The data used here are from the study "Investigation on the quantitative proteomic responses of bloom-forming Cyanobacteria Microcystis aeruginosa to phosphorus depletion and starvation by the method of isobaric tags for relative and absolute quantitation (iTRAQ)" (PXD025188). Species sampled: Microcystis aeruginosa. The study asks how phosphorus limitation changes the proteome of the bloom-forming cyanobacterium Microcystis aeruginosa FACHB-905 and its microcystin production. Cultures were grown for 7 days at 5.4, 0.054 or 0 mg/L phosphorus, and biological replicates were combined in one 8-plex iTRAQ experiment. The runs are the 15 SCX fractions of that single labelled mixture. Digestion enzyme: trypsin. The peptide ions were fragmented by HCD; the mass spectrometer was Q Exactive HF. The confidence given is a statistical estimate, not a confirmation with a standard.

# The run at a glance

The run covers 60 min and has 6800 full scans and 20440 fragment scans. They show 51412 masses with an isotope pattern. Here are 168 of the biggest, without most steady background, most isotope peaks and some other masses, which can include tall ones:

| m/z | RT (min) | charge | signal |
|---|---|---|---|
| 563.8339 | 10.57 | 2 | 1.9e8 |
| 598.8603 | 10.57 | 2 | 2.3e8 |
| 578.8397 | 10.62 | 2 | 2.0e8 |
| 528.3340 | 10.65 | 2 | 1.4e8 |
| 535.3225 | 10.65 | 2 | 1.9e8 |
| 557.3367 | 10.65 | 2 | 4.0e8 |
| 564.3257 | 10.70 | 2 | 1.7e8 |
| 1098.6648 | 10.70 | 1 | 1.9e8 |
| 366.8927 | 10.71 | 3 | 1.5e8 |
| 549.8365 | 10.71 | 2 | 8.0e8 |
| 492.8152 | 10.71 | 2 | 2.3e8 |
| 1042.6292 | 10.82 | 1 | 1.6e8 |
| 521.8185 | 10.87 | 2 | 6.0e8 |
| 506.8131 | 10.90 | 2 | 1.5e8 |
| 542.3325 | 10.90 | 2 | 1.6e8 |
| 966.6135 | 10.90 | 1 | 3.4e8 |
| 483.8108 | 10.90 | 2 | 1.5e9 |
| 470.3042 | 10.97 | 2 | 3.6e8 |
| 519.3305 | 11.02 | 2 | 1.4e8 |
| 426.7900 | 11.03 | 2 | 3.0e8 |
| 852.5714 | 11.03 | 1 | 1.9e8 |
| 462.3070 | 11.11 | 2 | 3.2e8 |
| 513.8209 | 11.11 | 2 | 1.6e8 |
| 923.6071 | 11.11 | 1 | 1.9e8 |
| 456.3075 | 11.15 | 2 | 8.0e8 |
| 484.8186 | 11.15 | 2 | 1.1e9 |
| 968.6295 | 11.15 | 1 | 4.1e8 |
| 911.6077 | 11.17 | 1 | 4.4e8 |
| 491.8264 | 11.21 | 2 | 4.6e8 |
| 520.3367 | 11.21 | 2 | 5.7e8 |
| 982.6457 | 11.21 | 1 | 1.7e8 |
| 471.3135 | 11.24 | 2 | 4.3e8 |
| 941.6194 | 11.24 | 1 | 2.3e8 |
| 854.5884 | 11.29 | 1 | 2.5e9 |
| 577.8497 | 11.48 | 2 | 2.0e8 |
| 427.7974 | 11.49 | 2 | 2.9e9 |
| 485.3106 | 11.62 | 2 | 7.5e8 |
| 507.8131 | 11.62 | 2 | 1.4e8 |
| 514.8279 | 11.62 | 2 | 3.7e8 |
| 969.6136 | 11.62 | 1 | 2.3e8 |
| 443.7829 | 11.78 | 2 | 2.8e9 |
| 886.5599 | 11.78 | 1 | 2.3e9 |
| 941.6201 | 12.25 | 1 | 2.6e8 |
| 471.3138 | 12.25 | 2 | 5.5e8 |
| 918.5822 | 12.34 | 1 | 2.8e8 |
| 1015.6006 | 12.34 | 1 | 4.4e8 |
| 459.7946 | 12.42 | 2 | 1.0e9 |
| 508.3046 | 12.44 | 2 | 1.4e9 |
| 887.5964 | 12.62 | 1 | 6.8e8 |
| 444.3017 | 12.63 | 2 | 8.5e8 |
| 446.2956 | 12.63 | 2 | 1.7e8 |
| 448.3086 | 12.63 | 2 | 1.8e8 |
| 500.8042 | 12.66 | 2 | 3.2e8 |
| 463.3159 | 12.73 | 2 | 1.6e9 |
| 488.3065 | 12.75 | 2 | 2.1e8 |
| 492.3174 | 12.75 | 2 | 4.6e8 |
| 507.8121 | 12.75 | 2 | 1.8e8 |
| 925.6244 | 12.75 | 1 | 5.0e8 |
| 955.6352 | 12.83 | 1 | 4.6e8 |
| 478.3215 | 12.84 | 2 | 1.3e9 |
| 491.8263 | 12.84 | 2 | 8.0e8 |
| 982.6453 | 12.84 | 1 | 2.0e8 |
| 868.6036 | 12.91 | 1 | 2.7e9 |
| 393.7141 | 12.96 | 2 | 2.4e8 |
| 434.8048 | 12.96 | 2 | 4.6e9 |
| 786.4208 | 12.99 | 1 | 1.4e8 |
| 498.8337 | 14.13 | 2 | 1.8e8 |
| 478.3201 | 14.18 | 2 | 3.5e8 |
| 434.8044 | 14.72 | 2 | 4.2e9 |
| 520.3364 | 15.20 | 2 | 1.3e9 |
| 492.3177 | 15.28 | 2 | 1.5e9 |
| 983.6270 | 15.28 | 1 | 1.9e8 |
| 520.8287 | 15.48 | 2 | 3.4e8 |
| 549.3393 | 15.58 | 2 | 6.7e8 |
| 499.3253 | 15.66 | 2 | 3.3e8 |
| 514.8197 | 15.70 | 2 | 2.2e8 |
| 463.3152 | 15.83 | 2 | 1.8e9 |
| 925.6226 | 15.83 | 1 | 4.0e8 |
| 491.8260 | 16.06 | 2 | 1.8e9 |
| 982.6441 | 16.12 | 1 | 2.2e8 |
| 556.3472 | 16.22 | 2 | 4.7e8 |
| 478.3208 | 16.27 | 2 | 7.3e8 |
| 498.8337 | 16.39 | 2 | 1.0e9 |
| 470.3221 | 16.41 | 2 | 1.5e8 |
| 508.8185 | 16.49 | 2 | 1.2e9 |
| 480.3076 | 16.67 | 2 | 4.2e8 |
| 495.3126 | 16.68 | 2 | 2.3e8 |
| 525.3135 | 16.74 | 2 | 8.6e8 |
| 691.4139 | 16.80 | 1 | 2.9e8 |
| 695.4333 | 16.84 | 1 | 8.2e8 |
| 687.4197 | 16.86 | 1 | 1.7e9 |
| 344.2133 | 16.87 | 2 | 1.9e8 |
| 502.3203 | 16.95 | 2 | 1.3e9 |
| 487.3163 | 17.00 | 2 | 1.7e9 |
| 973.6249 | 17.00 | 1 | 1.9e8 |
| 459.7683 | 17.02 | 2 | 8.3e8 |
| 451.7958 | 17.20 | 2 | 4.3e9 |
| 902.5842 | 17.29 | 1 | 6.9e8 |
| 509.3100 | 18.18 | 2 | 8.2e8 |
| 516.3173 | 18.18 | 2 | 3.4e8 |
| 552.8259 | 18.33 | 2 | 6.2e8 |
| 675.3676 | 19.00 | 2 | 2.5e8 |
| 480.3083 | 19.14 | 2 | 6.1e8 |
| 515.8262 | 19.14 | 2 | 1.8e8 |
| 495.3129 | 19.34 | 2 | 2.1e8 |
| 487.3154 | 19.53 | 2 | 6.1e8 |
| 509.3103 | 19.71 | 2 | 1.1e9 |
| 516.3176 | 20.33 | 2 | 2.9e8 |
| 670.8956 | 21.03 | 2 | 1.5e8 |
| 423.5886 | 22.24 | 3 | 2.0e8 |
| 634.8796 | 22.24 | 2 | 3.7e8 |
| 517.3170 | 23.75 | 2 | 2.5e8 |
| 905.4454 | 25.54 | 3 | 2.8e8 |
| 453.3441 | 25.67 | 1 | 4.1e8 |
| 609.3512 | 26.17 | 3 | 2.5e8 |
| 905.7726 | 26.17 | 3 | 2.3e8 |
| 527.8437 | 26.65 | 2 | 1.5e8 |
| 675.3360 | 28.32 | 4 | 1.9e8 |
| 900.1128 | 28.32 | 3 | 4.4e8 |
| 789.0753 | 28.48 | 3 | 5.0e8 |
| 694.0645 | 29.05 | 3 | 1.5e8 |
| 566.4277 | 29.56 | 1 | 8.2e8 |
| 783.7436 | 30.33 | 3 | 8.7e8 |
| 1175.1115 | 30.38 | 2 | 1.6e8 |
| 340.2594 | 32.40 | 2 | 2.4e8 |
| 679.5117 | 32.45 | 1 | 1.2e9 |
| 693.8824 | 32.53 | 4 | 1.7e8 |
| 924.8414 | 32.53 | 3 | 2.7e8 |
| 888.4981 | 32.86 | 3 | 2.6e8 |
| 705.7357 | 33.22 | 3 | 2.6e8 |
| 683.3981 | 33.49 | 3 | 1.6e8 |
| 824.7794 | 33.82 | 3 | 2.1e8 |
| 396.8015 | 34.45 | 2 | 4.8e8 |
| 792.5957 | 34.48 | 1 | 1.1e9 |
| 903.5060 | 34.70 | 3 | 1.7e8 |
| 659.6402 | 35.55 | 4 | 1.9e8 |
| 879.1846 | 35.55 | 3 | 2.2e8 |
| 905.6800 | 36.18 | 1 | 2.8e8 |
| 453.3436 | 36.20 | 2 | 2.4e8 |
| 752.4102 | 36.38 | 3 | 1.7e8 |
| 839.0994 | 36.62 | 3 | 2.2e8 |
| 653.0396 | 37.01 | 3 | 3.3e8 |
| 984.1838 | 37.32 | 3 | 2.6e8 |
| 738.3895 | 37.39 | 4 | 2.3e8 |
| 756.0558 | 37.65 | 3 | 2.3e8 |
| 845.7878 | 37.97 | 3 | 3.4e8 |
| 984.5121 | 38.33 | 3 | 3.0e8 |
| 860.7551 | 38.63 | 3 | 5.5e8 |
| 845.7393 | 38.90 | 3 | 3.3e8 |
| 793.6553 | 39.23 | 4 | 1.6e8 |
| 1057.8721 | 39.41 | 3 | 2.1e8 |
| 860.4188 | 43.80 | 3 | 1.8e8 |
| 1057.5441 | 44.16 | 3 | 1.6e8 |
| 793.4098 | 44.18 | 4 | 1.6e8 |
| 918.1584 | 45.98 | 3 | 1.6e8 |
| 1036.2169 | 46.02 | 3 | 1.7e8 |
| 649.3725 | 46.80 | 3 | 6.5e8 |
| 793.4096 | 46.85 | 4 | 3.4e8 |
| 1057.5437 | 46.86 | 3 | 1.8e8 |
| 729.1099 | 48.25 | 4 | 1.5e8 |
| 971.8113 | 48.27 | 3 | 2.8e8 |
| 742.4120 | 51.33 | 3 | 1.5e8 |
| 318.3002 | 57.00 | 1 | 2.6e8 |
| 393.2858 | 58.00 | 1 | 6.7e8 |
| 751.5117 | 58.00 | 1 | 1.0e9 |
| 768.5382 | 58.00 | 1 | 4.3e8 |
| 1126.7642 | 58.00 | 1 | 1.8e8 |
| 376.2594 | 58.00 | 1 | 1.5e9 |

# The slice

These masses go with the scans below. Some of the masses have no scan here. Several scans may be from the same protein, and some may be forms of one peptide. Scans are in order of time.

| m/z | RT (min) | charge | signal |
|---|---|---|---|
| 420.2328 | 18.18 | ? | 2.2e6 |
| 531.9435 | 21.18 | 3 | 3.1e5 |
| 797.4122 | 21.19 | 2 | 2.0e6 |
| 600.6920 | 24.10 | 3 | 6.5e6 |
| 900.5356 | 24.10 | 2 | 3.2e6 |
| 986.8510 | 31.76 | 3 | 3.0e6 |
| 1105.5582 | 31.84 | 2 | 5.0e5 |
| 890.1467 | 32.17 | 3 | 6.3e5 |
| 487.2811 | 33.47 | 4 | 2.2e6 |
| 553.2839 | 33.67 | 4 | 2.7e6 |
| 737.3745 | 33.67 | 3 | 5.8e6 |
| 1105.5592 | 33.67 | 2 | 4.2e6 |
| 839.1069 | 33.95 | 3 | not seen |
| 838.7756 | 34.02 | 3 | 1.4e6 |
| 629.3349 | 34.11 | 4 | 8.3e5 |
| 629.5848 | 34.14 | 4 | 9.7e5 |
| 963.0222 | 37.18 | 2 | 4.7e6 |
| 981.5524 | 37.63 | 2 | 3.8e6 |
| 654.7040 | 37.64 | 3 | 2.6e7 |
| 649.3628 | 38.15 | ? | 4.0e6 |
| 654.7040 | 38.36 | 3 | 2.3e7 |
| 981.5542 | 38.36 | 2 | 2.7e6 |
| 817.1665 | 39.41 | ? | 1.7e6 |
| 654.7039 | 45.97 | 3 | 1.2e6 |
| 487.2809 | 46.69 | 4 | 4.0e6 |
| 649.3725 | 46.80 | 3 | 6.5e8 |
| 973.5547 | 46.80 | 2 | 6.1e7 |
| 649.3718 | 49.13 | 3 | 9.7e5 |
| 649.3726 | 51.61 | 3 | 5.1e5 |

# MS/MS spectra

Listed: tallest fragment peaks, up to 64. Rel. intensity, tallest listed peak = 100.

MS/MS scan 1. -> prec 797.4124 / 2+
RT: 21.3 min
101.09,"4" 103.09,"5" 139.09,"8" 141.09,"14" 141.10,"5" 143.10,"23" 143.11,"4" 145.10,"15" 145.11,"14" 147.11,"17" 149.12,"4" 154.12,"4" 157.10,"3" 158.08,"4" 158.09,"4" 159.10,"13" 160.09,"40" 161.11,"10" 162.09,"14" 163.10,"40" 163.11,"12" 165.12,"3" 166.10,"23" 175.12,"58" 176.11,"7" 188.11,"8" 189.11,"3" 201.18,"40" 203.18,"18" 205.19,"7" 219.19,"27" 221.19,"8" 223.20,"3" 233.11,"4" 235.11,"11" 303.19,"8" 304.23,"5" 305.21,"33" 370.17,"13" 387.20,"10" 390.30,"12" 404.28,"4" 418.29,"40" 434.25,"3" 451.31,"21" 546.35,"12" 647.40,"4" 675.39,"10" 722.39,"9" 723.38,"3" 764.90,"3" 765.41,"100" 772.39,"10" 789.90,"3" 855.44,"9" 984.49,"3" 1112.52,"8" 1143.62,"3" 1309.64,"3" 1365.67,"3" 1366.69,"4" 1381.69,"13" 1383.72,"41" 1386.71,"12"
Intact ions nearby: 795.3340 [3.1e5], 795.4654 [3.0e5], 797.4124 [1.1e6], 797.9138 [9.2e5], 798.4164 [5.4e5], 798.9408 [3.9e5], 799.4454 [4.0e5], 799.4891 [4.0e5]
Interpreted peaks:
y1 +R 175.12
y3 +PD 387.20
y7 772.39
b1 +[+304.2054]-L 418.29
b2 +Q 546.35
b3 +E 675.39
y1-NH3 158.09
y3-NH3 370.17
y10-CH4SO 1112.52
b8-CH4SO 1143.62
a1 390.30
a3 647.40
p-CH4SO²⁺ 765.41
Possible identities:
1. [+304.2054]-LQEM[+15.9949]GITNPDR: very high
Source protein: D-fructose 1,6-bisphosphatase class 2/sedoheptulose 1,7-bisphosphatase (MAE_30020, B0JKN5)

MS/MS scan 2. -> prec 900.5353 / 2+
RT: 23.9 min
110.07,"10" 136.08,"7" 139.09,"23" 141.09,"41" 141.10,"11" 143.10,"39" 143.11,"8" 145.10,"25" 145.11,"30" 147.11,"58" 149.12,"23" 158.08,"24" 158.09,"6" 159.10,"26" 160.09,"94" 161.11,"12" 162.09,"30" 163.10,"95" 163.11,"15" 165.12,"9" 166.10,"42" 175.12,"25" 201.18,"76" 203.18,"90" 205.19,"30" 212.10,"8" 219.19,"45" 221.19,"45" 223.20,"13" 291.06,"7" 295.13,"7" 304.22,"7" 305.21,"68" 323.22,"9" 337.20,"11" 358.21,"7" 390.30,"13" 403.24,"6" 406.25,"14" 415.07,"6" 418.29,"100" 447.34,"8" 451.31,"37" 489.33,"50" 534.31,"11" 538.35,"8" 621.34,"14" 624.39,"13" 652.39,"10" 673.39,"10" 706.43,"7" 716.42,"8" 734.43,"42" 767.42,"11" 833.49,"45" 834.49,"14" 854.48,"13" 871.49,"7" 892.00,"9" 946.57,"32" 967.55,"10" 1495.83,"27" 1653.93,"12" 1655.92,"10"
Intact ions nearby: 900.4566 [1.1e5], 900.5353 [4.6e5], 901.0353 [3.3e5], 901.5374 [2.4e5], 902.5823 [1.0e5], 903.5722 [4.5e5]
Interpreted peaks:
y1 +K[+304.2054] 451.31
y2 +S 538.35
y5 +STQ 854.48
y6 +I 967.55
b1 +[+304.2054]-T 406.25
b2 +Q 534.31
b3 +S 621.34
b4 +L 734.43
b5 +V 833.49
b6 +I 946.57
b4-H2O 716.42
a4 706.43
p-NH3²⁺ 892.00
cleaved tag 305.21
Possible identities:
1. [+304.2054]-TQSLVISTQSK[+304.2054]: high
Source protein: D-fructose 1,6-bisphosphatase class 2/sedoheptulose 1,7-bisphosphatase (MAE_30020, B0JKN5)

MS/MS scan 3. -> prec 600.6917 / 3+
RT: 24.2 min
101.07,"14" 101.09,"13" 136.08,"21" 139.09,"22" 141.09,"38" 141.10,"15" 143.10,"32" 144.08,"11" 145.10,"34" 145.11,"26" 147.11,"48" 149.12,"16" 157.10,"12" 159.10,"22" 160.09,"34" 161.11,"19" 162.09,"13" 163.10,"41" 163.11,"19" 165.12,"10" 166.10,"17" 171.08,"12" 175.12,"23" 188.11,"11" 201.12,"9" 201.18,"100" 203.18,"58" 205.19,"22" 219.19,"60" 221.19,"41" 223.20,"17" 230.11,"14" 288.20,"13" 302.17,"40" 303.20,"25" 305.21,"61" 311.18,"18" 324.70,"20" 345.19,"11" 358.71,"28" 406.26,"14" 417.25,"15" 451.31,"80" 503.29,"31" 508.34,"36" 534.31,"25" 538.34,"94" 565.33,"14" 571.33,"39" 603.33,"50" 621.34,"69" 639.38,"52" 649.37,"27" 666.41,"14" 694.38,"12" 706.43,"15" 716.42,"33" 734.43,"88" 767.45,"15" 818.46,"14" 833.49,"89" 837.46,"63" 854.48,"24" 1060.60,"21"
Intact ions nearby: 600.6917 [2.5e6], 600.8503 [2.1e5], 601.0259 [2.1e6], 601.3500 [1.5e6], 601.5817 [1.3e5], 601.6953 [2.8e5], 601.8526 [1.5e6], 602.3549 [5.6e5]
Same neutral mass as scan 2, in a different charge state and at about the same time. The peaks in common include that scan's b1, b2, b3, b4, b5, y1, y2 and y5.
Interpreted peaks:
y1 +K[+304.2054] 451.31
y2 +S 538.34
y3 +Q 666.41
y4 +T 767.45
y5 +S 854.48
b1 +[+304.2054]-T 406.26
b2 +Q 534.31
b3 +S 621.34
b4 +L 734.43
b5 +V 833.49
y3-NH3 649.37
y3-H2O²⁺ 324.70
y5-NH3 837.46
b3-H2O 603.33
b4-H2O 716.42
a4 706.43
IST internal 302.17
immonium Q 101.07
cleaved tag 305.21
Possible identities:
1. [+304.2054]-TQSLVISTQSK[+304.2054]: very high
Source protein: D-fructose 1,6-bisphosphatase class 2/sedoheptulose 1,7-bisphosphatase (MAE_30020, B0JKN5)

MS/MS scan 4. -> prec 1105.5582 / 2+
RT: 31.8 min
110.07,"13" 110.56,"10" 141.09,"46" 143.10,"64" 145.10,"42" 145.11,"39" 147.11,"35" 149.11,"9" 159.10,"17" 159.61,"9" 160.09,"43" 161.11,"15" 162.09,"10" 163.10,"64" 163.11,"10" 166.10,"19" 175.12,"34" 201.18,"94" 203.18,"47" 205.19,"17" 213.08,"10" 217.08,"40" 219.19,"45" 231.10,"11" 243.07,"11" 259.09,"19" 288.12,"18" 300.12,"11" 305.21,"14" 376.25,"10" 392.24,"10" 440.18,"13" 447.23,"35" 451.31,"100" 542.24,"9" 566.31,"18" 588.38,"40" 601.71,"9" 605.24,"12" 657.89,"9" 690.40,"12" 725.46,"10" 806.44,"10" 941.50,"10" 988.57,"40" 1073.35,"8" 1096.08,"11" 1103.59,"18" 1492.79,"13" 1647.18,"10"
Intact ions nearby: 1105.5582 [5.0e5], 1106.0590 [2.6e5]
Interpreted peaks:
y1 +K[+304.2054] 451.31
y2 +H 588.38
y6 988.57
y7 +D 1103.59
y10 +FEL 1492.79
b2 +TD 217.08
b3 +A 288.12
b6 +STE 605.24
immonium H 110.07
Possible identities:
1. TDASTEIFELDGITEHK[+304.2054]: very high
Source protein: SnoaL-like domain-containing protein (MAE_07350, B0JQ98)

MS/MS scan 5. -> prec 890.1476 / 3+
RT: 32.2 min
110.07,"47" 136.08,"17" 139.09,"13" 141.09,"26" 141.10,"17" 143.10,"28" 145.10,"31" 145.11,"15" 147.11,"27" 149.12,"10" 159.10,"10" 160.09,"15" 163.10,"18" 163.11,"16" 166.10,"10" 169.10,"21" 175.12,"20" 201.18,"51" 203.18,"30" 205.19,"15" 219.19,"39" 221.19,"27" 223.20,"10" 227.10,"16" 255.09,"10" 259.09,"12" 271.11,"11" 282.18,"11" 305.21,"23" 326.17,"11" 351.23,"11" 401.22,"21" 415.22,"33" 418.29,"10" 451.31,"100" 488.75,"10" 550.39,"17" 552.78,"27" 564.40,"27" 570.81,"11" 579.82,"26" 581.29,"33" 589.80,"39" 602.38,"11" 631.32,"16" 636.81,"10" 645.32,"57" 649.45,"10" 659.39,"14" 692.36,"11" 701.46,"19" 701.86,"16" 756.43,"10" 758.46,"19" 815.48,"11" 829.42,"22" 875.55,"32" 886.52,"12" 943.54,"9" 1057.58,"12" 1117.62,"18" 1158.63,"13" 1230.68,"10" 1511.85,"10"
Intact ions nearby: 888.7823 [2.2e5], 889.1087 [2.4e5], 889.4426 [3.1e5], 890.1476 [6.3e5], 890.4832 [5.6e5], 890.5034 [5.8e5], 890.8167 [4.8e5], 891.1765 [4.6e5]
Interpreted peaks:
y1 +K[+304.2054] 451.31
y2 +V 550.39
y3 +V 649.45
y5 +PE 875.55
b4 692.36
b5 +H 829.42
b5²⁺ 415.22
b6²⁺ +F 488.75
b7²⁺ +Q 552.78
b8²⁺ +G 581.29
b9²⁺ +Q 645.32
b10²⁺ +L 701.86
b9-NH3²⁺ 636.81
PEV internal 326.17
immonium H 110.07
immonium Y 136.08
Possible identities:
1. [+304.2054]-C[+57.0215]LGGHFQGQLIYDPEVVK[+304.2054]: very high
Source protein: D-fructose 1,6-bisphosphatase class 2/sedoheptulose 1,7-bisphosphatase (MAE_30020, B0JKN5)

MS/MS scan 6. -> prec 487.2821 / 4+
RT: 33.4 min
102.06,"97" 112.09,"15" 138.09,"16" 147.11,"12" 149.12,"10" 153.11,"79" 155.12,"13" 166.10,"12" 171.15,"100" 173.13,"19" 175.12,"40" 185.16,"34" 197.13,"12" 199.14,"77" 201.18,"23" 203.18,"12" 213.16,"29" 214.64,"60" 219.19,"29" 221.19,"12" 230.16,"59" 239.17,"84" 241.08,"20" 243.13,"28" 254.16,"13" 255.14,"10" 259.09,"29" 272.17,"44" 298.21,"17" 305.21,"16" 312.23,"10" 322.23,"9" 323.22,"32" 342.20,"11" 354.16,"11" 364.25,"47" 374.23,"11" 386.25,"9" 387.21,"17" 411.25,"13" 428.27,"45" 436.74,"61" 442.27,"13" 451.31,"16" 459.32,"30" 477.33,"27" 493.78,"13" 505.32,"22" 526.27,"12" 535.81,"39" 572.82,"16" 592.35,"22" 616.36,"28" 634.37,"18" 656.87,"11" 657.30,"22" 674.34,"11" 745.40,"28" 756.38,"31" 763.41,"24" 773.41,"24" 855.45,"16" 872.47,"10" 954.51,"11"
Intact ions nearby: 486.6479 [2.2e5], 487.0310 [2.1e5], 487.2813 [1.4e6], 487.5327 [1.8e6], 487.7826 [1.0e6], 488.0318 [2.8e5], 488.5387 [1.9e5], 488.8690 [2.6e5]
Interpreted peaks:
y1 +R 175.12
y2 +P 272.17
y3 +R 428.27
y3²⁺ 214.64
y5 +MD 674.34
y6 +V 773.41
y6²⁺ 387.21
y7 +V 872.47
y7²⁺ 436.74
y9²⁺ +VV 535.81
y10²⁺ +L 592.35
y11²⁺ +E 656.87
b2 +[+304.2054]-SI 505.32
b3 +E 634.37
b4 +E 763.41
y2-H2O 254.16
y2-NH3 255.14
y3-NH3 411.25
y4-NH3 526.27
y6-NH3 756.38
y7-NH3 855.45
y8-NH3 954.51
b3-H2O 616.36
b4-H2O 745.40
a1 364.25
a2 477.33
VVV internal 298.21
LVV internal 312.23
ELV internal 342.20
immonium E 102.06
immonium R-NH3 112.09
Possible identities:
1. [+304.2054]-SIEELVVVVMDRPR: very high
Source protein: D-fructose 1,6-bisphosphatase class 2/sedoheptulose 1,7-bisphosphatase (MAE_30020, B0JKN5)

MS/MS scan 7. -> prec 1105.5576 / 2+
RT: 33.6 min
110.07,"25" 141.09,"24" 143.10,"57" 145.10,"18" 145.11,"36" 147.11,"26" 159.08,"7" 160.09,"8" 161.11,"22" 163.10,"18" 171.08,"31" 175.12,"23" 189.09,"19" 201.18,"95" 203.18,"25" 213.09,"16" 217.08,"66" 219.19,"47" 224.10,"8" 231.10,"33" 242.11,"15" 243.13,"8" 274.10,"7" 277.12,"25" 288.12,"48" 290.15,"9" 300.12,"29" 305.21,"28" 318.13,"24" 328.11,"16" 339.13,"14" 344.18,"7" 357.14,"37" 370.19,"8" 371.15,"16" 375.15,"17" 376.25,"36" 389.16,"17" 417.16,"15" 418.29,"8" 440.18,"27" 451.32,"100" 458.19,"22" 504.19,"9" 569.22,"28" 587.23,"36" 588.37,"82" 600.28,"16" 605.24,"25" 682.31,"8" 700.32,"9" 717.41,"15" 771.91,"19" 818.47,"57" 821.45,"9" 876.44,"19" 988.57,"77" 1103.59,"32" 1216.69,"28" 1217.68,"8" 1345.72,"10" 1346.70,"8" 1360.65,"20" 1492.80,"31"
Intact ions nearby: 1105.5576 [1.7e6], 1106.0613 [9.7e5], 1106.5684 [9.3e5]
Same precursor as scan 4, but 2 min later. Shared peaks include that scan's b2, b3, b6, y1, y2, y6, y7 and y10.
Interpreted peaks:
y1 +K[+304.2054] 451.32
y2 +H 588.37
y3 +E 717.41
y4 +T 818.47
y6 +GI 988.57
y7 +D 1103.59
y8 +L 1216.69
y9 +E 1345.72
y10 +F 1492.80
b2 +TD 217.08
b3 +A 288.12
b4 +S 375.15
b6 +TE 605.24
b4-H2O 357.14
b5-H2O 458.19
b6-H2O 587.23
b7-H2O 700.32
a2 189.09
AS internal 159.08
TE-H2O internal 213.09
TE internal 231.10
EI internal 243.13
DAS internal 274.10
FE internal 277.12
STE-H2O internal 300.12
STE internal 318.13
TEI internal 344.18
ASTE internal 389.16
immonium H 110.07
Possible identities:
1. TDASTEIFELDGITEHK[+304.2054]: very high
Source protein: SnoaL-like domain-containing protein (MAE_07350, B0JQ98)

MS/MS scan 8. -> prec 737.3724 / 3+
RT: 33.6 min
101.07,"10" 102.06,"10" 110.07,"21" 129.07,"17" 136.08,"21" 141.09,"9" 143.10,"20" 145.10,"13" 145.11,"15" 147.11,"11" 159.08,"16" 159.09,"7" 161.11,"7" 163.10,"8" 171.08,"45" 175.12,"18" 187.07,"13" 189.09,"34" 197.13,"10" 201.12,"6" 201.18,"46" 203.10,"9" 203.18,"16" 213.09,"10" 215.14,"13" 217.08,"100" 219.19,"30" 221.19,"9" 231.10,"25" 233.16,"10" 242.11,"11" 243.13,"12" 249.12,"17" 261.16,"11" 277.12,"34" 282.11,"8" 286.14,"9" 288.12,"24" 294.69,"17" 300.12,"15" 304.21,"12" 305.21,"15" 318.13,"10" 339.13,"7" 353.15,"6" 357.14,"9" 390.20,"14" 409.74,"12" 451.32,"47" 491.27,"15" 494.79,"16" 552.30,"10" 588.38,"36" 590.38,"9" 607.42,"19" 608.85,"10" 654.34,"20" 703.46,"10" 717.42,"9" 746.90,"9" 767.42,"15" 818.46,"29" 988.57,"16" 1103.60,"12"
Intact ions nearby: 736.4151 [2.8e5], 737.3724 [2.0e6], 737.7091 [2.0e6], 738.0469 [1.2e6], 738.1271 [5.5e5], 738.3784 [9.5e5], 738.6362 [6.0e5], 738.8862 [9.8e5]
The same neutral mass as scan 7, at another charge and at about the same time. Shared peaks include that scan's b2, b3, y1, y2, y3, y4, y6 and y7.
Interpreted peaks:
y1 +K[+304.2054] 451.32
y2 +H 588.38
y2²⁺ 294.69
y3 +E 717.42
y4 +T 818.46
y4²⁺ 409.74
y6 +GI 988.57
y6²⁺ 494.79
y7 +D 1103.60
y7²⁺ 552.30
y8²⁺ +L 608.85
y10²⁺ +FE 746.90
b2 +TD 217.08
b3 +A 288.12
b4-H2O 357.14
a2 189.09
LDG internal 286.14
STE-H2O internal 300.12
STE internal 318.13
EIF internal 390.20
immonium E 102.06
immonium H 110.07
cleaved tag 305.21
Possible identities:
1. TDASTEIFELDGITEHK[+304.2054]: very high
Source protein: SnoaL-like domain-containing protein (MAE_07350, B0JQ98)

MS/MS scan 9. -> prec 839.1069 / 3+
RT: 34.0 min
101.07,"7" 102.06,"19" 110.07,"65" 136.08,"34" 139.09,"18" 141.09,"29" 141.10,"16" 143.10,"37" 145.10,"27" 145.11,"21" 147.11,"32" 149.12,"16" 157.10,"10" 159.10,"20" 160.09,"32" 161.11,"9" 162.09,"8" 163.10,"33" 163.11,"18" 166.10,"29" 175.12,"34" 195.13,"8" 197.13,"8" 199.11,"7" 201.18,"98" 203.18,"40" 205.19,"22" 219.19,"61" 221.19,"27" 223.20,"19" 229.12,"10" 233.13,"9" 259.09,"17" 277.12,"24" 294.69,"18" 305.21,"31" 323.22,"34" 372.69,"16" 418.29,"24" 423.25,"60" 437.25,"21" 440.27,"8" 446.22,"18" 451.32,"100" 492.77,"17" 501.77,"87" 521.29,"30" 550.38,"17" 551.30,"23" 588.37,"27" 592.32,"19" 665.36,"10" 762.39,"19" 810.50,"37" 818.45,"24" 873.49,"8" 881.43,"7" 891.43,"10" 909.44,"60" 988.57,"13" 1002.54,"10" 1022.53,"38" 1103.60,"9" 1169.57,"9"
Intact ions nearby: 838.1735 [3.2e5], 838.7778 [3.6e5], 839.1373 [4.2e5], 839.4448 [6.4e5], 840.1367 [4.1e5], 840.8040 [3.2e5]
Interpreted peaks:
y1 +K[+304.2054] 451.32
y2 +H 588.37
y2²⁺ 294.69
y4 +TE 818.45
y6 +GI 988.57
y7 +D 1103.60
b2 +[+304.2054]-TD 521.29
b3 +A 592.32
b6 +STE 909.44
b7 +I 1022.53
b5-H2O 762.39
b6-H2O 891.43
immonium E 102.06
immonium H 110.07
cleaved tag 305.21
Possible identities:
1. [+304.2054]-TDASTEIFELDGITEHK[+304.2054] via the M+1 peak: very high
Source protein: SnoaL-like domain-containing protein (MAE_07350, B0JQ98)

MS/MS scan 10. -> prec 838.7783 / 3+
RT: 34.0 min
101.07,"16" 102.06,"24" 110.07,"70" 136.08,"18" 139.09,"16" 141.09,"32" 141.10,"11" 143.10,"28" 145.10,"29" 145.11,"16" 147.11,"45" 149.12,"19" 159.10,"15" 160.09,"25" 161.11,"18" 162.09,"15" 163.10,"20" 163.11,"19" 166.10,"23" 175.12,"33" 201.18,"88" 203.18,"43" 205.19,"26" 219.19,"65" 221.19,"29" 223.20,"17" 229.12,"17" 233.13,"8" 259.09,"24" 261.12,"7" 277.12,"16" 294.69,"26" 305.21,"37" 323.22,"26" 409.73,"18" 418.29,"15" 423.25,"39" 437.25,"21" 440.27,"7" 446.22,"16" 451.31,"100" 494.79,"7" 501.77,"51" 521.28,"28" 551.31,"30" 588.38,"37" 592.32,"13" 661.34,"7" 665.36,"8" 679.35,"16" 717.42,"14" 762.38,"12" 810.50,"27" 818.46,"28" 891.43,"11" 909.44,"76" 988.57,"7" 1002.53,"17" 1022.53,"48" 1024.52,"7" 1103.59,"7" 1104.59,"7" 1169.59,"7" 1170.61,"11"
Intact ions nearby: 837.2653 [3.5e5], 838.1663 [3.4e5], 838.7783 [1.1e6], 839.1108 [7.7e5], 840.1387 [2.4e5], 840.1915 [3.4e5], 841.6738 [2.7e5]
Compared with scan 4, the neutral mass is about 304.21 Da heavier. Recurring here: scan 4's y1, y2, y6 and y7. Shifted by that mass: that scan's b2 to 521.28, b3 to 592.32, b6 to 909.44.
Interpreted peaks:
y1 +K[+304.2054] 451.31
y2 +H 588.38
y2²⁺ 294.69
y3 +E 717.42
y4 +T 818.46
y4²⁺ 409.73
y6 +GI 988.57
y6²⁺ 494.79
y7 +D 1103.59
b2 +[+304.2054]-TD 521.28
b3 +A 592.32
b4 +S 679.35
b6 +TE 909.44
b7 +I 1022.53
b8 +F 1169.59
b4-H2O 661.34
b6-H2O 891.43
immonium E 102.06
immonium H 110.07
cleaved tag 305.21
y7 M+1 1104.59
b8 M+1 1170.61
Possible identities:
1. [+304.2054]-TDASTEIFELDGITEHK[+304.2054]: very high
Source protein: SnoaL-like domain-containing protein (MAE_07350, B0JQ98)

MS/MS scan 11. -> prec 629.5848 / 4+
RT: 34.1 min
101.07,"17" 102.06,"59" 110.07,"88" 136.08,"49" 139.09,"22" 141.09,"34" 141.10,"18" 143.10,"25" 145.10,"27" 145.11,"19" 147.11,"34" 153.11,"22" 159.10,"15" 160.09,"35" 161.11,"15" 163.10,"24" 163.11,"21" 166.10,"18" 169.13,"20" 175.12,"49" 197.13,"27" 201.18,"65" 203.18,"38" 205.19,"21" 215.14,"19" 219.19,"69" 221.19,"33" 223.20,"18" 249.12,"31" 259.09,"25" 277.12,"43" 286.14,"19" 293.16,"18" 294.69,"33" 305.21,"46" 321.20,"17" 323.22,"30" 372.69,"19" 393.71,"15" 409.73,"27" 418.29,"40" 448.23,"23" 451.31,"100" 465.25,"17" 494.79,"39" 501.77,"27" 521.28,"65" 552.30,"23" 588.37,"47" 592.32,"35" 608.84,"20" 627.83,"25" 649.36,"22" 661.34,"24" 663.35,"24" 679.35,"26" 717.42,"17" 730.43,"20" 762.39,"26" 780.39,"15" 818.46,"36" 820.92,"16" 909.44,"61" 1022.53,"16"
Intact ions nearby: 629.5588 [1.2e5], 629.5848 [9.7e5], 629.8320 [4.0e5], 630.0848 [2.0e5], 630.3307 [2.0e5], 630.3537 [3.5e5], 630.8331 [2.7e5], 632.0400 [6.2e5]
Interpreted peaks:
y1 +K[+304.2054] 451.31
y2 +H 588.37
y2²⁺ 294.69
y3 +E 717.42
y4 +T 818.46
y4²⁺ 409.73
y6²⁺ +GI 494.79
y7²⁺ +D 552.30
y8²⁺ +L 608.84
b2 +[+304.2054]-TD 521.28
b3 +A 592.32
b4 +S 679.35
b5 +T 780.39
b6 +E 909.44
b7 +I 1022.53
b4-H2O 661.34
b5-H2O 762.39
LDG internal 286.14
immonium E 102.06
immonium H 110.07
cleaved tag 305.21
Possible identities:
1. [+304.2054]-TDASTEIFELDGITEHK[+304.2054] via the M+1 peak: very high
Source protein: SnoaL-like domain-containing protein (MAE_07350, B0JQ98)

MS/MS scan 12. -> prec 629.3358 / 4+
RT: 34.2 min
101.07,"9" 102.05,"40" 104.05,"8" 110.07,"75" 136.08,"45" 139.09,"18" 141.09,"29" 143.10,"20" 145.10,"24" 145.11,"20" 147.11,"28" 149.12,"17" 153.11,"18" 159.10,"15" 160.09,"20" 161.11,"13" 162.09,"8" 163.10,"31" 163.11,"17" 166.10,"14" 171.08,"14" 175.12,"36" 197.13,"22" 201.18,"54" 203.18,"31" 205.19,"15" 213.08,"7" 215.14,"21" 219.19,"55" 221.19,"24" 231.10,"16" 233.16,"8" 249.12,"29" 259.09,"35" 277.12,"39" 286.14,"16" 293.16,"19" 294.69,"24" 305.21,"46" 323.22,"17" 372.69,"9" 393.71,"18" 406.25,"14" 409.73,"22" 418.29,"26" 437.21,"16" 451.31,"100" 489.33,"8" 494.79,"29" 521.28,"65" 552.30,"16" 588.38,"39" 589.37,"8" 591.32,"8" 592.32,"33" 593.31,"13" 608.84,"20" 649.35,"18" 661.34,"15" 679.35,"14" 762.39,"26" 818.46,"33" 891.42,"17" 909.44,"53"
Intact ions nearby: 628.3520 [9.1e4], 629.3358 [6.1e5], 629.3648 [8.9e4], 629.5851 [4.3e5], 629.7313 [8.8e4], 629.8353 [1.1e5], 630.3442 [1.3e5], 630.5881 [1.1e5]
The same neutral mass as scan 10, in a different charge state and at about the same time. Shared peaks include scan 10's b4, b6, y1, y2, y2²⁺, y4, y4²⁺ and y6²⁺.
Interpreted peaks:
y1 +K[+304.2054] 451.31
y2 +H 588.38
y2²⁺ 294.69
y4 +TE 818.46
y4²⁺ 409.73
y6²⁺ +GI 494.79
y7²⁺ +D 552.30
y8²⁺ +L 608.84
b1 +[+304.2054]-T 406.25
b2 +D 521.28
b3 +A 592.32
b4 +S 679.35
b6 +TE 909.44
b4-H2O 661.34
b5-H2O 762.39
b6-H2O 891.42
LDG internal 286.14
immonium E 102.05
immonium H 110.07
cleaved tag 305.21
Possible identities:
1. [+304.2054]-TDASTEIFELDGITEHK[+304.2054]: very high
Source protein: SnoaL-like domain-containing protein (MAE_07350, B0JQ98)

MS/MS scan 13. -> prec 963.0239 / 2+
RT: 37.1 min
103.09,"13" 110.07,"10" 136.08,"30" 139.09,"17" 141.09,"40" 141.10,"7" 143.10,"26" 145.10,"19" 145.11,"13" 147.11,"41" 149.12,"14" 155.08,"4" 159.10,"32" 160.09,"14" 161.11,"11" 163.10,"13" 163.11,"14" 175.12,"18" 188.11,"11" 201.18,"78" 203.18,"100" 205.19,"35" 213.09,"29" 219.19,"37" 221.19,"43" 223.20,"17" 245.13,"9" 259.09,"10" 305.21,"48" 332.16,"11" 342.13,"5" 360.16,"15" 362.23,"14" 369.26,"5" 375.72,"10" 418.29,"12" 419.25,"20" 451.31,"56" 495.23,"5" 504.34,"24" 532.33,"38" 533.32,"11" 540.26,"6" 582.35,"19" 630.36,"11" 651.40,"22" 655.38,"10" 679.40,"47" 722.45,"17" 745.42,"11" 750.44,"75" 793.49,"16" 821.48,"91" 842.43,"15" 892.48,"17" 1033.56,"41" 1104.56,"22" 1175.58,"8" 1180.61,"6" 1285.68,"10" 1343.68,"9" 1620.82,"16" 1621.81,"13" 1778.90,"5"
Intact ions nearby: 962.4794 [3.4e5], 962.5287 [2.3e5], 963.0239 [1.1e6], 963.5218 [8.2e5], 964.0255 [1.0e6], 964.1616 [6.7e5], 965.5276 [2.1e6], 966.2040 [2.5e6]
Interpreted peaks:
y1 +K[+304.2054] 451.31
y2 +M 582.35
y3 +Y 745.42
y4 +F 892.48
y6 +PD 1104.56
b1 +[+304.2054]-G 362.23
b2 +G 419.25
b3 +L 532.33
b4 +F 679.40
b5 +A 750.44
b6 +A 821.48
b8 +PD 1033.56
b9 +F 1180.61
b10 +Y 1343.68
a3 504.34
a4 651.40
a5 722.45
immonium Y 136.08
cleaved tag 305.21
Possible identities:
1. [+304.2054]-GGLFAAPDFYMK[+304.2054]: very high
Source protein: D-fructose 1,6-bisphosphatase class 2/sedoheptulose 1,7-bisphosphatase (MAE_30020, B0JKN5)

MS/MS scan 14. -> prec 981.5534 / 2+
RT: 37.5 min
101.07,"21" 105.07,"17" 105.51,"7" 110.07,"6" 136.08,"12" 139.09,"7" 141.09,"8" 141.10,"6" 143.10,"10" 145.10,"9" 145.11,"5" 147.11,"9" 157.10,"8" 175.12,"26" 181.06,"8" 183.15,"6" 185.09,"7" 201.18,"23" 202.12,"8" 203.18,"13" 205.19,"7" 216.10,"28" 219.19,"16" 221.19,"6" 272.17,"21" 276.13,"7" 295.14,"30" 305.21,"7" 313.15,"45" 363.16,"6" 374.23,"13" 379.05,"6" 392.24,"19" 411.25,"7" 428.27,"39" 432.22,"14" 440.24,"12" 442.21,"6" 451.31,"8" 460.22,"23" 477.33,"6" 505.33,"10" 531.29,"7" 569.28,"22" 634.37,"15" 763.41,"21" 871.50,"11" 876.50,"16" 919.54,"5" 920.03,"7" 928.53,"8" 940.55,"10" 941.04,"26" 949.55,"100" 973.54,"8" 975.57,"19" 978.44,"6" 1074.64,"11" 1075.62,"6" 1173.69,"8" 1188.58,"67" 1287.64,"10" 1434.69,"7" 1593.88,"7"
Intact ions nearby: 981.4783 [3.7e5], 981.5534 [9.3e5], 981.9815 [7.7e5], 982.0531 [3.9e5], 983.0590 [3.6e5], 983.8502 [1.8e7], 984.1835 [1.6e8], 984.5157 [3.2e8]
Against scan 6, this peptide measures about 15.99 Da heavier. Recurring here: scan 6's b2, b3, b4, y1, y2 and y3.
Interpreted peaks:
y1 +R 175.12
y2 +P 272.17
y3 +R 428.27
b1 +[+304.2054]-S 392.24
b2 +I 505.33
b3 +E 634.37
b4 +E 763.41
b5 +L 876.50
b6 +V 975.57
b7 +V 1074.64
y3-NH3 411.25
a2 477.33
p-CH4SO²⁺ 949.55
Possible identities:
1. [+304.2054]-SIEELVVVVM[+15.9949]DRPR: very high
Source protein: D-fructose 1,6-bisphosphatase class 2/sedoheptulose 1,7-bisphosphatase (MAE_30020, B0JKN5)

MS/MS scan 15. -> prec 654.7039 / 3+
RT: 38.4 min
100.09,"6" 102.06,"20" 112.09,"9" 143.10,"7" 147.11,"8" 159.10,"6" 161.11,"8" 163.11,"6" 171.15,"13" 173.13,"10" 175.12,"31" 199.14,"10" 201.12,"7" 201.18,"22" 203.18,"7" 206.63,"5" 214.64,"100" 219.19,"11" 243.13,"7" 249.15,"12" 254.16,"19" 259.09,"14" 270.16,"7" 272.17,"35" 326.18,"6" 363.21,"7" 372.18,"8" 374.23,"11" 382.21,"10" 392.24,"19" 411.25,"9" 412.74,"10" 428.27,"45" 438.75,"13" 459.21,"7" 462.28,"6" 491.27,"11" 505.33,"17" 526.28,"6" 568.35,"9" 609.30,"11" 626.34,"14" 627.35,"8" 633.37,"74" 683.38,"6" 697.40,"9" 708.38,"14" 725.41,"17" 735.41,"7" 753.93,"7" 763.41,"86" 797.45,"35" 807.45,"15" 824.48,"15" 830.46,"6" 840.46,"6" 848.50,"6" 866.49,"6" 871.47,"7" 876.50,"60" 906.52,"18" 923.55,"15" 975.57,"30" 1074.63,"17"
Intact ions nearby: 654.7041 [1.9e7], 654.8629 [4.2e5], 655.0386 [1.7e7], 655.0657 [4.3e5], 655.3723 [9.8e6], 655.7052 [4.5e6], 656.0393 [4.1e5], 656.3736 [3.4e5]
The same neutral mass as scan 14, at another charge. Shared peaks include that scan's b2, b4, b5, b6, b7, y1, y2 and y3.
Interpreted peaks:
y1 +R 175.12
y2 +P 272.17
y3 +R 428.27
y3²⁺ 214.64
b1 +[+304.2054]-S 392.24
b2 +I 505.33
b4 +EE 763.41
b5 +L 876.50
b6 +V 975.57
b7 +V 1074.63
y2-H2O 254.16
y3-NH3 411.25
y4-NH3 526.28
y5-CH4SO 626.34
y6-CH4SO 725.41
y7-CH4SO 824.48
y8-CH4SO 923.55
a5 848.50
p-CH4SO³⁺ 633.37
VV-CO internal 171.15
VV internal 199.14
IE internal 243.13
EE internal 259.09
IEE internal 372.18
immonium E 102.06
immonium R-NH3 112.09
Possible identities:
1. [+304.2054]-SIEELVVVVM[+15.9949]DRPR: very high
Source protein: D-fructose 1,6-bisphosphatase class 2/sedoheptulose 1,7-bisphosphatase (MAE_30020, B0JKN5)

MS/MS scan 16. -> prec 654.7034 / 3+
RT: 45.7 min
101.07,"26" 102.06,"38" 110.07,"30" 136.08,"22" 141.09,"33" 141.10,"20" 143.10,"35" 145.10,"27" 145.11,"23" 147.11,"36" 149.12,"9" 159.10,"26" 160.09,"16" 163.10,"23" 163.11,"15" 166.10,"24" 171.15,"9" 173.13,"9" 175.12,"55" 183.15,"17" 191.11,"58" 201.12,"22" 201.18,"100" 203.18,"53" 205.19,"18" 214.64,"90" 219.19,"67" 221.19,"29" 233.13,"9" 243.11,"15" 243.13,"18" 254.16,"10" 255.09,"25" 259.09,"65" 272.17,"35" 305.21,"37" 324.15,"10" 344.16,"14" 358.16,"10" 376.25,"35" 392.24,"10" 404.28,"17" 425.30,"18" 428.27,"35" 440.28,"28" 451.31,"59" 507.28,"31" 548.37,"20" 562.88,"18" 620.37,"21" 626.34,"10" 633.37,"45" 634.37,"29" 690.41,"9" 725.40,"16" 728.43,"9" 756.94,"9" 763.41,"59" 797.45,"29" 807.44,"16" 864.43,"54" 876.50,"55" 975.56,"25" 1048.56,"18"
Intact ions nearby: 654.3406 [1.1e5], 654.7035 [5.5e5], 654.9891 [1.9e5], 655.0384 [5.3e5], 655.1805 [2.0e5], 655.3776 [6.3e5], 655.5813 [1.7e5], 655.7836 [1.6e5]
The same precursor as scan 15, but 7 min later. Recurring here: that scan's b1, b4, b5, b6, y1, y2, y3 and y3²⁺.
Interpreted peaks:
y1 +R 175.12
y2 +P 272.17
y3 +R 428.27
y3²⁺ 214.64
b1 +[+304.2054]-S 392.24
b3 +IE 634.37
b4 +E 763.41
b5 +L 876.50
b6 +V 975.56
y2-H2O 254.16
y5-CH4SO 626.34
y6-CH4SO 725.40
p-CH4SO³⁺ 633.37
immonium E 102.06
Possible identities:
1. [+304.2054]-SIEELVVVVM[+15.9949]DRPR: very high
Source protein: D-fructose 1,6-bisphosphatase class 2/sedoheptulose 1,7-bisphosphatase (MAE_30020, B0JKN5)

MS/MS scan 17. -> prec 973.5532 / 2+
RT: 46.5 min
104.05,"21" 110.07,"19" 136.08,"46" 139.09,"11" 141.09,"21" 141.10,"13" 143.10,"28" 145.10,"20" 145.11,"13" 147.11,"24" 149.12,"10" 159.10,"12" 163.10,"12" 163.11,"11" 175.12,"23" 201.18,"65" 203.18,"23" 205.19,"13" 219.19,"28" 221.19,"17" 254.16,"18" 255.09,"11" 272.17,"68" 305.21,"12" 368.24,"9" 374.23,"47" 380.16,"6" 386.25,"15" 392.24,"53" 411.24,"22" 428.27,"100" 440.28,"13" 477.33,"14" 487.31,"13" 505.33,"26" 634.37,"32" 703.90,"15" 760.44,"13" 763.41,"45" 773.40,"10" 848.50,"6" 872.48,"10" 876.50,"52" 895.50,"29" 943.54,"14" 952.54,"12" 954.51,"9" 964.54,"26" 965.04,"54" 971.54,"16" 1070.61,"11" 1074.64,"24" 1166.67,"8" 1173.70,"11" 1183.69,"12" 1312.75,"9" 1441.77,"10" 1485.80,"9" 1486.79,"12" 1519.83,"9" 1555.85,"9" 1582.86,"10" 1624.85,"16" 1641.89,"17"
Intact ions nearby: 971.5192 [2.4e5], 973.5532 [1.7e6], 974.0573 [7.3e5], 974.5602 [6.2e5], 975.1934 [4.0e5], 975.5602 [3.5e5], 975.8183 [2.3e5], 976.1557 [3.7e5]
Same neutral mass as scan 6, in a different charge state, but 13 min later. The peaks in common include that scan's b2, b3, b4, y1, y2, y3, y6 and y7.
Interpreted peaks:
y1 +R 175.12
y2 +P 272.17
y3 +R 428.27
y6 +VMD 773.40
y7 +V 872.48
y8 +V 971.54
y9 +V 1070.61
y10 +L 1183.69
y11 +E 1312.75
y12 +E 1441.77
b1 +[+304.2054]-S 392.24
b2 +I 505.33
b3 +E 634.37
b4 +E 763.41
b5 +L 876.50
b7 +VV 1074.64
b8 +V 1173.70
y2-H2O 254.16
y3-NH3 411.24
y8-NH3 954.51
y10-NH3 1166.67
b2-H2O 487.31
a2 477.33
a5 848.50
p-H2O²⁺ 964.54
p-NH3²⁺ 965.04
immonium M 104.05
Possible identities:
1. [+304.2054]-SIEELVVVVMDRPR: very high
Source protein: D-fructose 1,6-bisphosphatase class 2/sedoheptulose 1,7-bisphosphatase (MAE_30020, B0JKN5)

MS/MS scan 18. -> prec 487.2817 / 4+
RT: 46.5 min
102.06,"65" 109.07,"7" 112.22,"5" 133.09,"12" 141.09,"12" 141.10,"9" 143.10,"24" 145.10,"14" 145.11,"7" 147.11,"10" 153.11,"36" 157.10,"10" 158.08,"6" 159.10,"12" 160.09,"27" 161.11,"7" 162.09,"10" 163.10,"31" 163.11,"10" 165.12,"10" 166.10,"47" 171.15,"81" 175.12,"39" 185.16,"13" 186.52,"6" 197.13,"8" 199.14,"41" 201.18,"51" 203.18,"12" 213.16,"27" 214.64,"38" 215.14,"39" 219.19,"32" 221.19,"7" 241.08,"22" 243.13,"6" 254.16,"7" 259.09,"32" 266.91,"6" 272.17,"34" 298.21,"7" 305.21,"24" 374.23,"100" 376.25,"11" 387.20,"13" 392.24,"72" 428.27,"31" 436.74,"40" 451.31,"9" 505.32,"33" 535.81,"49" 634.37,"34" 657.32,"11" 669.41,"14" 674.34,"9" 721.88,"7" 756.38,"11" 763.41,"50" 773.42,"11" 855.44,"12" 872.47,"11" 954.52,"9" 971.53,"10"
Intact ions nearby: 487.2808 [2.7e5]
The same precursor as scan 6, but 13 min later. Shared peaks include scan 6's y2, y3, y3²⁺, y5, y6²⁺, y7, y7²⁺ and y9²⁺.
Interpreted peaks:
y1 +R 175.12
y2 +P 272.17
y3 +R 428.27
y3²⁺ 214.64
y5 +MD 674.34
y6²⁺ +V 387.20
y7 +V 872.47
y7²⁺ 436.74
y8 +V 971.53
y9²⁺ +V 535.81
b1 +[+304.2054]-S 392.24
b2 +I 505.32
b3 +E 634.37
b4 +E 763.41
y2-H2O 254.16
y6-NH3 756.38
y8-NH3 954.52
VVV internal 298.21
immonium E 102.06
cleaved tag 305.21
Possible identities:
1. [+304.2054]-SIEELVVVVMDRPR: very high
Source protein: D-fructose 1,6-bisphosphatase class 2/sedoheptulose 1,7-bisphosphatase (MAE_30020, B0JKN5)

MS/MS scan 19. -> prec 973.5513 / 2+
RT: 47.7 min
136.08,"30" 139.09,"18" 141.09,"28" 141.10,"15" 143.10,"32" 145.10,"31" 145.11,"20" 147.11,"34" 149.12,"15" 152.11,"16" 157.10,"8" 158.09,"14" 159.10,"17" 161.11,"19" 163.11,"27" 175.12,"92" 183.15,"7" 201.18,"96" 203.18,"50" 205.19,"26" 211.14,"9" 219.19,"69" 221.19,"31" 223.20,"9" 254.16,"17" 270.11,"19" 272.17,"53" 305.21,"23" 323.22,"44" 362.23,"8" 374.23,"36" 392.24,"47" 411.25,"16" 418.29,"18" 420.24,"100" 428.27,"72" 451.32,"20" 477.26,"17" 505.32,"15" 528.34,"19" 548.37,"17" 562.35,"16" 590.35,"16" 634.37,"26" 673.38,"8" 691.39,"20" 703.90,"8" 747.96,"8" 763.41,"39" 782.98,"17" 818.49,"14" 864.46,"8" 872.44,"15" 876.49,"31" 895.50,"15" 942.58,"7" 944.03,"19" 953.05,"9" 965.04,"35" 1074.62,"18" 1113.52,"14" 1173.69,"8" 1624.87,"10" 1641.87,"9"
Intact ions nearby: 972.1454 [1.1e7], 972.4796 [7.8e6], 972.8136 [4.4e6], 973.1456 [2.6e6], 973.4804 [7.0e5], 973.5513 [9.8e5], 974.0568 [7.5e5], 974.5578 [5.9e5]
Same precursor as scan 17. Recurring here: that scan's b3, b4, b5, b7, b8, y1, y2 and y3.
Interpreted peaks:
y1 +R 175.12
y2 +P 272.17
y3 +R 428.27
b1 +[+304.2054]-S 392.24
b2 +I 505.32
b3 +E 634.37
b4 +E 763.41
b5 +L 876.49
b7 +VV 1074.62
b8 +V 1173.69
y1-NH3 158.09
y2-H2O 254.16
y3-NH3 411.25
y8-H2O²⁺ 477.26
p-NH3²⁺ 965.04
cleaved tag 305.21
Possible identities:
1. [+304.2054]-SIEELVVVVMDRPR: very high
Source protein: D-fructose 1,6-bisphosphatase class 2/sedoheptulose 1,7-bisphosphatase (MAE_30020, B0JKN5)

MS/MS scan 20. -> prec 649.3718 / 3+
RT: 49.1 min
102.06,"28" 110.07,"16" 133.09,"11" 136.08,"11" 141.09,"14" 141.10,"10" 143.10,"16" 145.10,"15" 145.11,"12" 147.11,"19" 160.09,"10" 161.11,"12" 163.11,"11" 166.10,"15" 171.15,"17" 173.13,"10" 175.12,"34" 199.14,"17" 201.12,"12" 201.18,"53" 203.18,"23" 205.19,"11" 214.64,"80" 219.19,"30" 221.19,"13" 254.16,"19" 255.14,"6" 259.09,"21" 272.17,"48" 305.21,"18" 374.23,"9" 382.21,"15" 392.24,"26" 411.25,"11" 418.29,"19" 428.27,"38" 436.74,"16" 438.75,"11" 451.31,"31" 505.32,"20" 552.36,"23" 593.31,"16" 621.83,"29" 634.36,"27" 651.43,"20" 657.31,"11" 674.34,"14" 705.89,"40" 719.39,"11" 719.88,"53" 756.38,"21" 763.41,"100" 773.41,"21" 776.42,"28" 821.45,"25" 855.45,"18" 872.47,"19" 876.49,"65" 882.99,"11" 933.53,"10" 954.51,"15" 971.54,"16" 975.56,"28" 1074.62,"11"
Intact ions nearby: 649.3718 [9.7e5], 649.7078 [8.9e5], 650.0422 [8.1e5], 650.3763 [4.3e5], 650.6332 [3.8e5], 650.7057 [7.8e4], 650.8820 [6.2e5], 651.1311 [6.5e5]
Same neutral mass as scan 17, at another charge, but 3 min later. Shared peaks include scan 17's b5, b7, y1, y2, y3, y6, y7 and y8.
Interpreted peaks:
y1 +R 175.12
y2 +P 272.17
y3 +R 428.27
y3²⁺ 214.64
y5 +MD 674.34
y6 +V 773.41
y7 +V 872.47
y7²⁺ 436.74
y8 +V 971.54
b1 +[+304.2054]-S 392.24
b2 +I 505.32
b3 +E 634.36
b4 +E 763.41
b5 +L 876.49
b6 +V 975.56
b7 +V 1074.62
y2-NH3 255.14
y3-NH3 411.25
y5-NH3 657.31
y6-NH3 756.38
y7-NH3 855.45
y8-NH3 954.51
VV-CO internal 171.15
VV internal 199.14
EE internal 259.09
immonium E 102.06
cleaved tag 305.21
Possible identities:
1. [+304.2054]-SIEELVVVVMDRPR: very high
Source protein: D-fructose 1,6-bisphosphatase class 2/sedoheptulose 1,7-bisphosphatase (MAE_30020, B0JKN5)

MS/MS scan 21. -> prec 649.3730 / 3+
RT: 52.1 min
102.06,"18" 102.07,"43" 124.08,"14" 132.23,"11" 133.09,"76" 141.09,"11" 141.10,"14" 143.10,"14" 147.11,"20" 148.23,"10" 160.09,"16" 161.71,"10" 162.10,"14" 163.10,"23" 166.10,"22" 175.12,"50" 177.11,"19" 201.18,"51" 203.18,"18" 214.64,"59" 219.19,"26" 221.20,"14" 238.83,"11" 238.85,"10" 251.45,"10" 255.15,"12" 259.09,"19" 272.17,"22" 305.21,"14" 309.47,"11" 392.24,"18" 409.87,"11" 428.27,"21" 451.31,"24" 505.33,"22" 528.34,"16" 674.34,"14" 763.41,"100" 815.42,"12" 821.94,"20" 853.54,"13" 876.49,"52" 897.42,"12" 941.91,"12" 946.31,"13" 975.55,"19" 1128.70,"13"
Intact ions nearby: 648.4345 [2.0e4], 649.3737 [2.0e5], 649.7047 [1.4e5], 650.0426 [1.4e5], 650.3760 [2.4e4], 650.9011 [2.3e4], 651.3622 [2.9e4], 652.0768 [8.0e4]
Same neutral mass as scan 18, in a different charge state, but 6 min later. The peaks in common include that scan's b1, b2, b4, y1, y2, y3, y3²⁺ and y5.
Interpreted peaks:
y1 +R 175.12
y2 +P 272.17
y3 +R 428.27
y3²⁺ 214.64
y5 +MD 674.34
b1 +[+304.2054]-S 392.24
b2 +I 505.33
b4 +EE 763.41
b5 +L 876.49
b6 +V 975.55
y2-NH3 255.15
immonium E 102.06
Possible identities:
1. [+304.2054]-SIEELVVVVMDRPR: very high
Source protein: D-fructose 1,6-bisphosphatase class 2/sedoheptulose 1,7-bisphosphatase (MAE_30020, B0JKN5)

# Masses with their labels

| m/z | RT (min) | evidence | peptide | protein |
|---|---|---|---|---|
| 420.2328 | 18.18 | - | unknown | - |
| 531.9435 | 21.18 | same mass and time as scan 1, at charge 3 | [+304.2054]-LQEM[+15.9949]GITNPDR | MAE_30020 |
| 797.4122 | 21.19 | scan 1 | [+304.2054]-LQEM[+15.9949]GITNPDR | MAE_30020 |
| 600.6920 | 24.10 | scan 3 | [+304.2054]-TQSLVISTQSK[+304.2054] | MAE_30020 |
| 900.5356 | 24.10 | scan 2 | [+304.2054]-TQSLVISTQSK[+304.2054] | MAE_30020 |
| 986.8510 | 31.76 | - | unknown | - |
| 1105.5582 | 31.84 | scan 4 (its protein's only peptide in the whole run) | TDASTEIFELDGITEHK[+304.2054] | SnoaL-like domain-containing protein (B0JQ98) (rests on one peptide) |
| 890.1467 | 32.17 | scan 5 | [+304.2054]-C[+57.0215]LGGHFQGQLIYDPEVVK[+304.2054] | MAE_30020 |
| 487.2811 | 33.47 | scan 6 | [+304.2054]-SIEELVVVVMDRPR | MAE_30020 |
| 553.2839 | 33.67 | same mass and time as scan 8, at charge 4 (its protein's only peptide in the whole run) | TDASTEIFELDGITEHK[+304.2054] | SnoaL-like domain-containing protein (B0JQ98) (rests on one peptide) |
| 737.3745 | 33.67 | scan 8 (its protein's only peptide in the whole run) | TDASTEIFELDGITEHK[+304.2054] | SnoaL-like domain-containing protein (B0JQ98) (rests on one peptide) |
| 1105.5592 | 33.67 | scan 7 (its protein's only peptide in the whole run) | TDASTEIFELDGITEHK[+304.2054] | SnoaL-like domain-containing protein (B0JQ98) (rests on one peptide) |
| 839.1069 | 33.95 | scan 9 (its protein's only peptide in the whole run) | [+304.2054]-TDASTEIFELDGITEHK[+304.2054] via the M+1 peak | SnoaL-like domain-containing protein (B0JQ98) (rests on one peptide) |
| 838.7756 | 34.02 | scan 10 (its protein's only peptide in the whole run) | [+304.2054]-TDASTEIFELDGITEHK[+304.2054] | SnoaL-like domain-containing protein (B0JQ98) (rests on one peptide) |
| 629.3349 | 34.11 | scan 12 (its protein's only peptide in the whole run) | [+304.2054]-TDASTEIFELDGITEHK[+304.2054] | SnoaL-like domain-containing protein (B0JQ98) (rests on one peptide) |
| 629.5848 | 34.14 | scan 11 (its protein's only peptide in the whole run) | [+304.2054]-TDASTEIFELDGITEHK[+304.2054] via the M+1 peak | SnoaL-like domain-containing protein (B0JQ98) (rests on one peptide) |
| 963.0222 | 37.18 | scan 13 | [+304.2054]-GGLFAAPDFYMK[+304.2054] | MAE_30020 |
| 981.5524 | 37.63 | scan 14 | [+304.2054]-SIEELVVVVM[+15.9949]DRPR | MAE_30020 |
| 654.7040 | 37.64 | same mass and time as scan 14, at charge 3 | [+304.2054]-SIEELVVVVM[+15.9949]DRPR | MAE_30020 |
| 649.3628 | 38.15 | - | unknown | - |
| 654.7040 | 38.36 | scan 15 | [+304.2054]-SIEELVVVVM[+15.9949]DRPR | MAE_30020 |
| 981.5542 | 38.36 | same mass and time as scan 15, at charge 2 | [+304.2054]-SIEELVVVVM[+15.9949]DRPR | MAE_30020 |
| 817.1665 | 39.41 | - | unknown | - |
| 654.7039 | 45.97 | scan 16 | [+304.2054]-SIEELVVVVM[+15.9949]DRPR | MAE_30020 |
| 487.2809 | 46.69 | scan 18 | [+304.2054]-SIEELVVVVMDRPR | MAE_30020 |
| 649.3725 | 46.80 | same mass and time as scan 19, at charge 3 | [+304.2054]-SIEELVVVVMDRPR | MAE_30020 |
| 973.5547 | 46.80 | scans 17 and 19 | [+304.2054]-SIEELVVVVMDRPR | MAE_30020 |
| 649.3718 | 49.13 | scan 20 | [+304.2054]-SIEELVVVVMDRPR | MAE_30020 |
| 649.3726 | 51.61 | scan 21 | [+304.2054]-SIEELVVVVMDRPR | MAE_30020 |

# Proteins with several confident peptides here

- Scans 1, 2, 3, 5, 6, 13, 14, 15, 16, 17, 18, 19, 20 and 21: 5 peptides of D-fructose 1,6-bisphosphatase class 2/sedoheptulose 1,7-bisphosphatase (MAE_30020, B0JKN5). These scans cover residues 122-133, 165-178, 235-252, 267-277 and 315-325 of its 345 residues.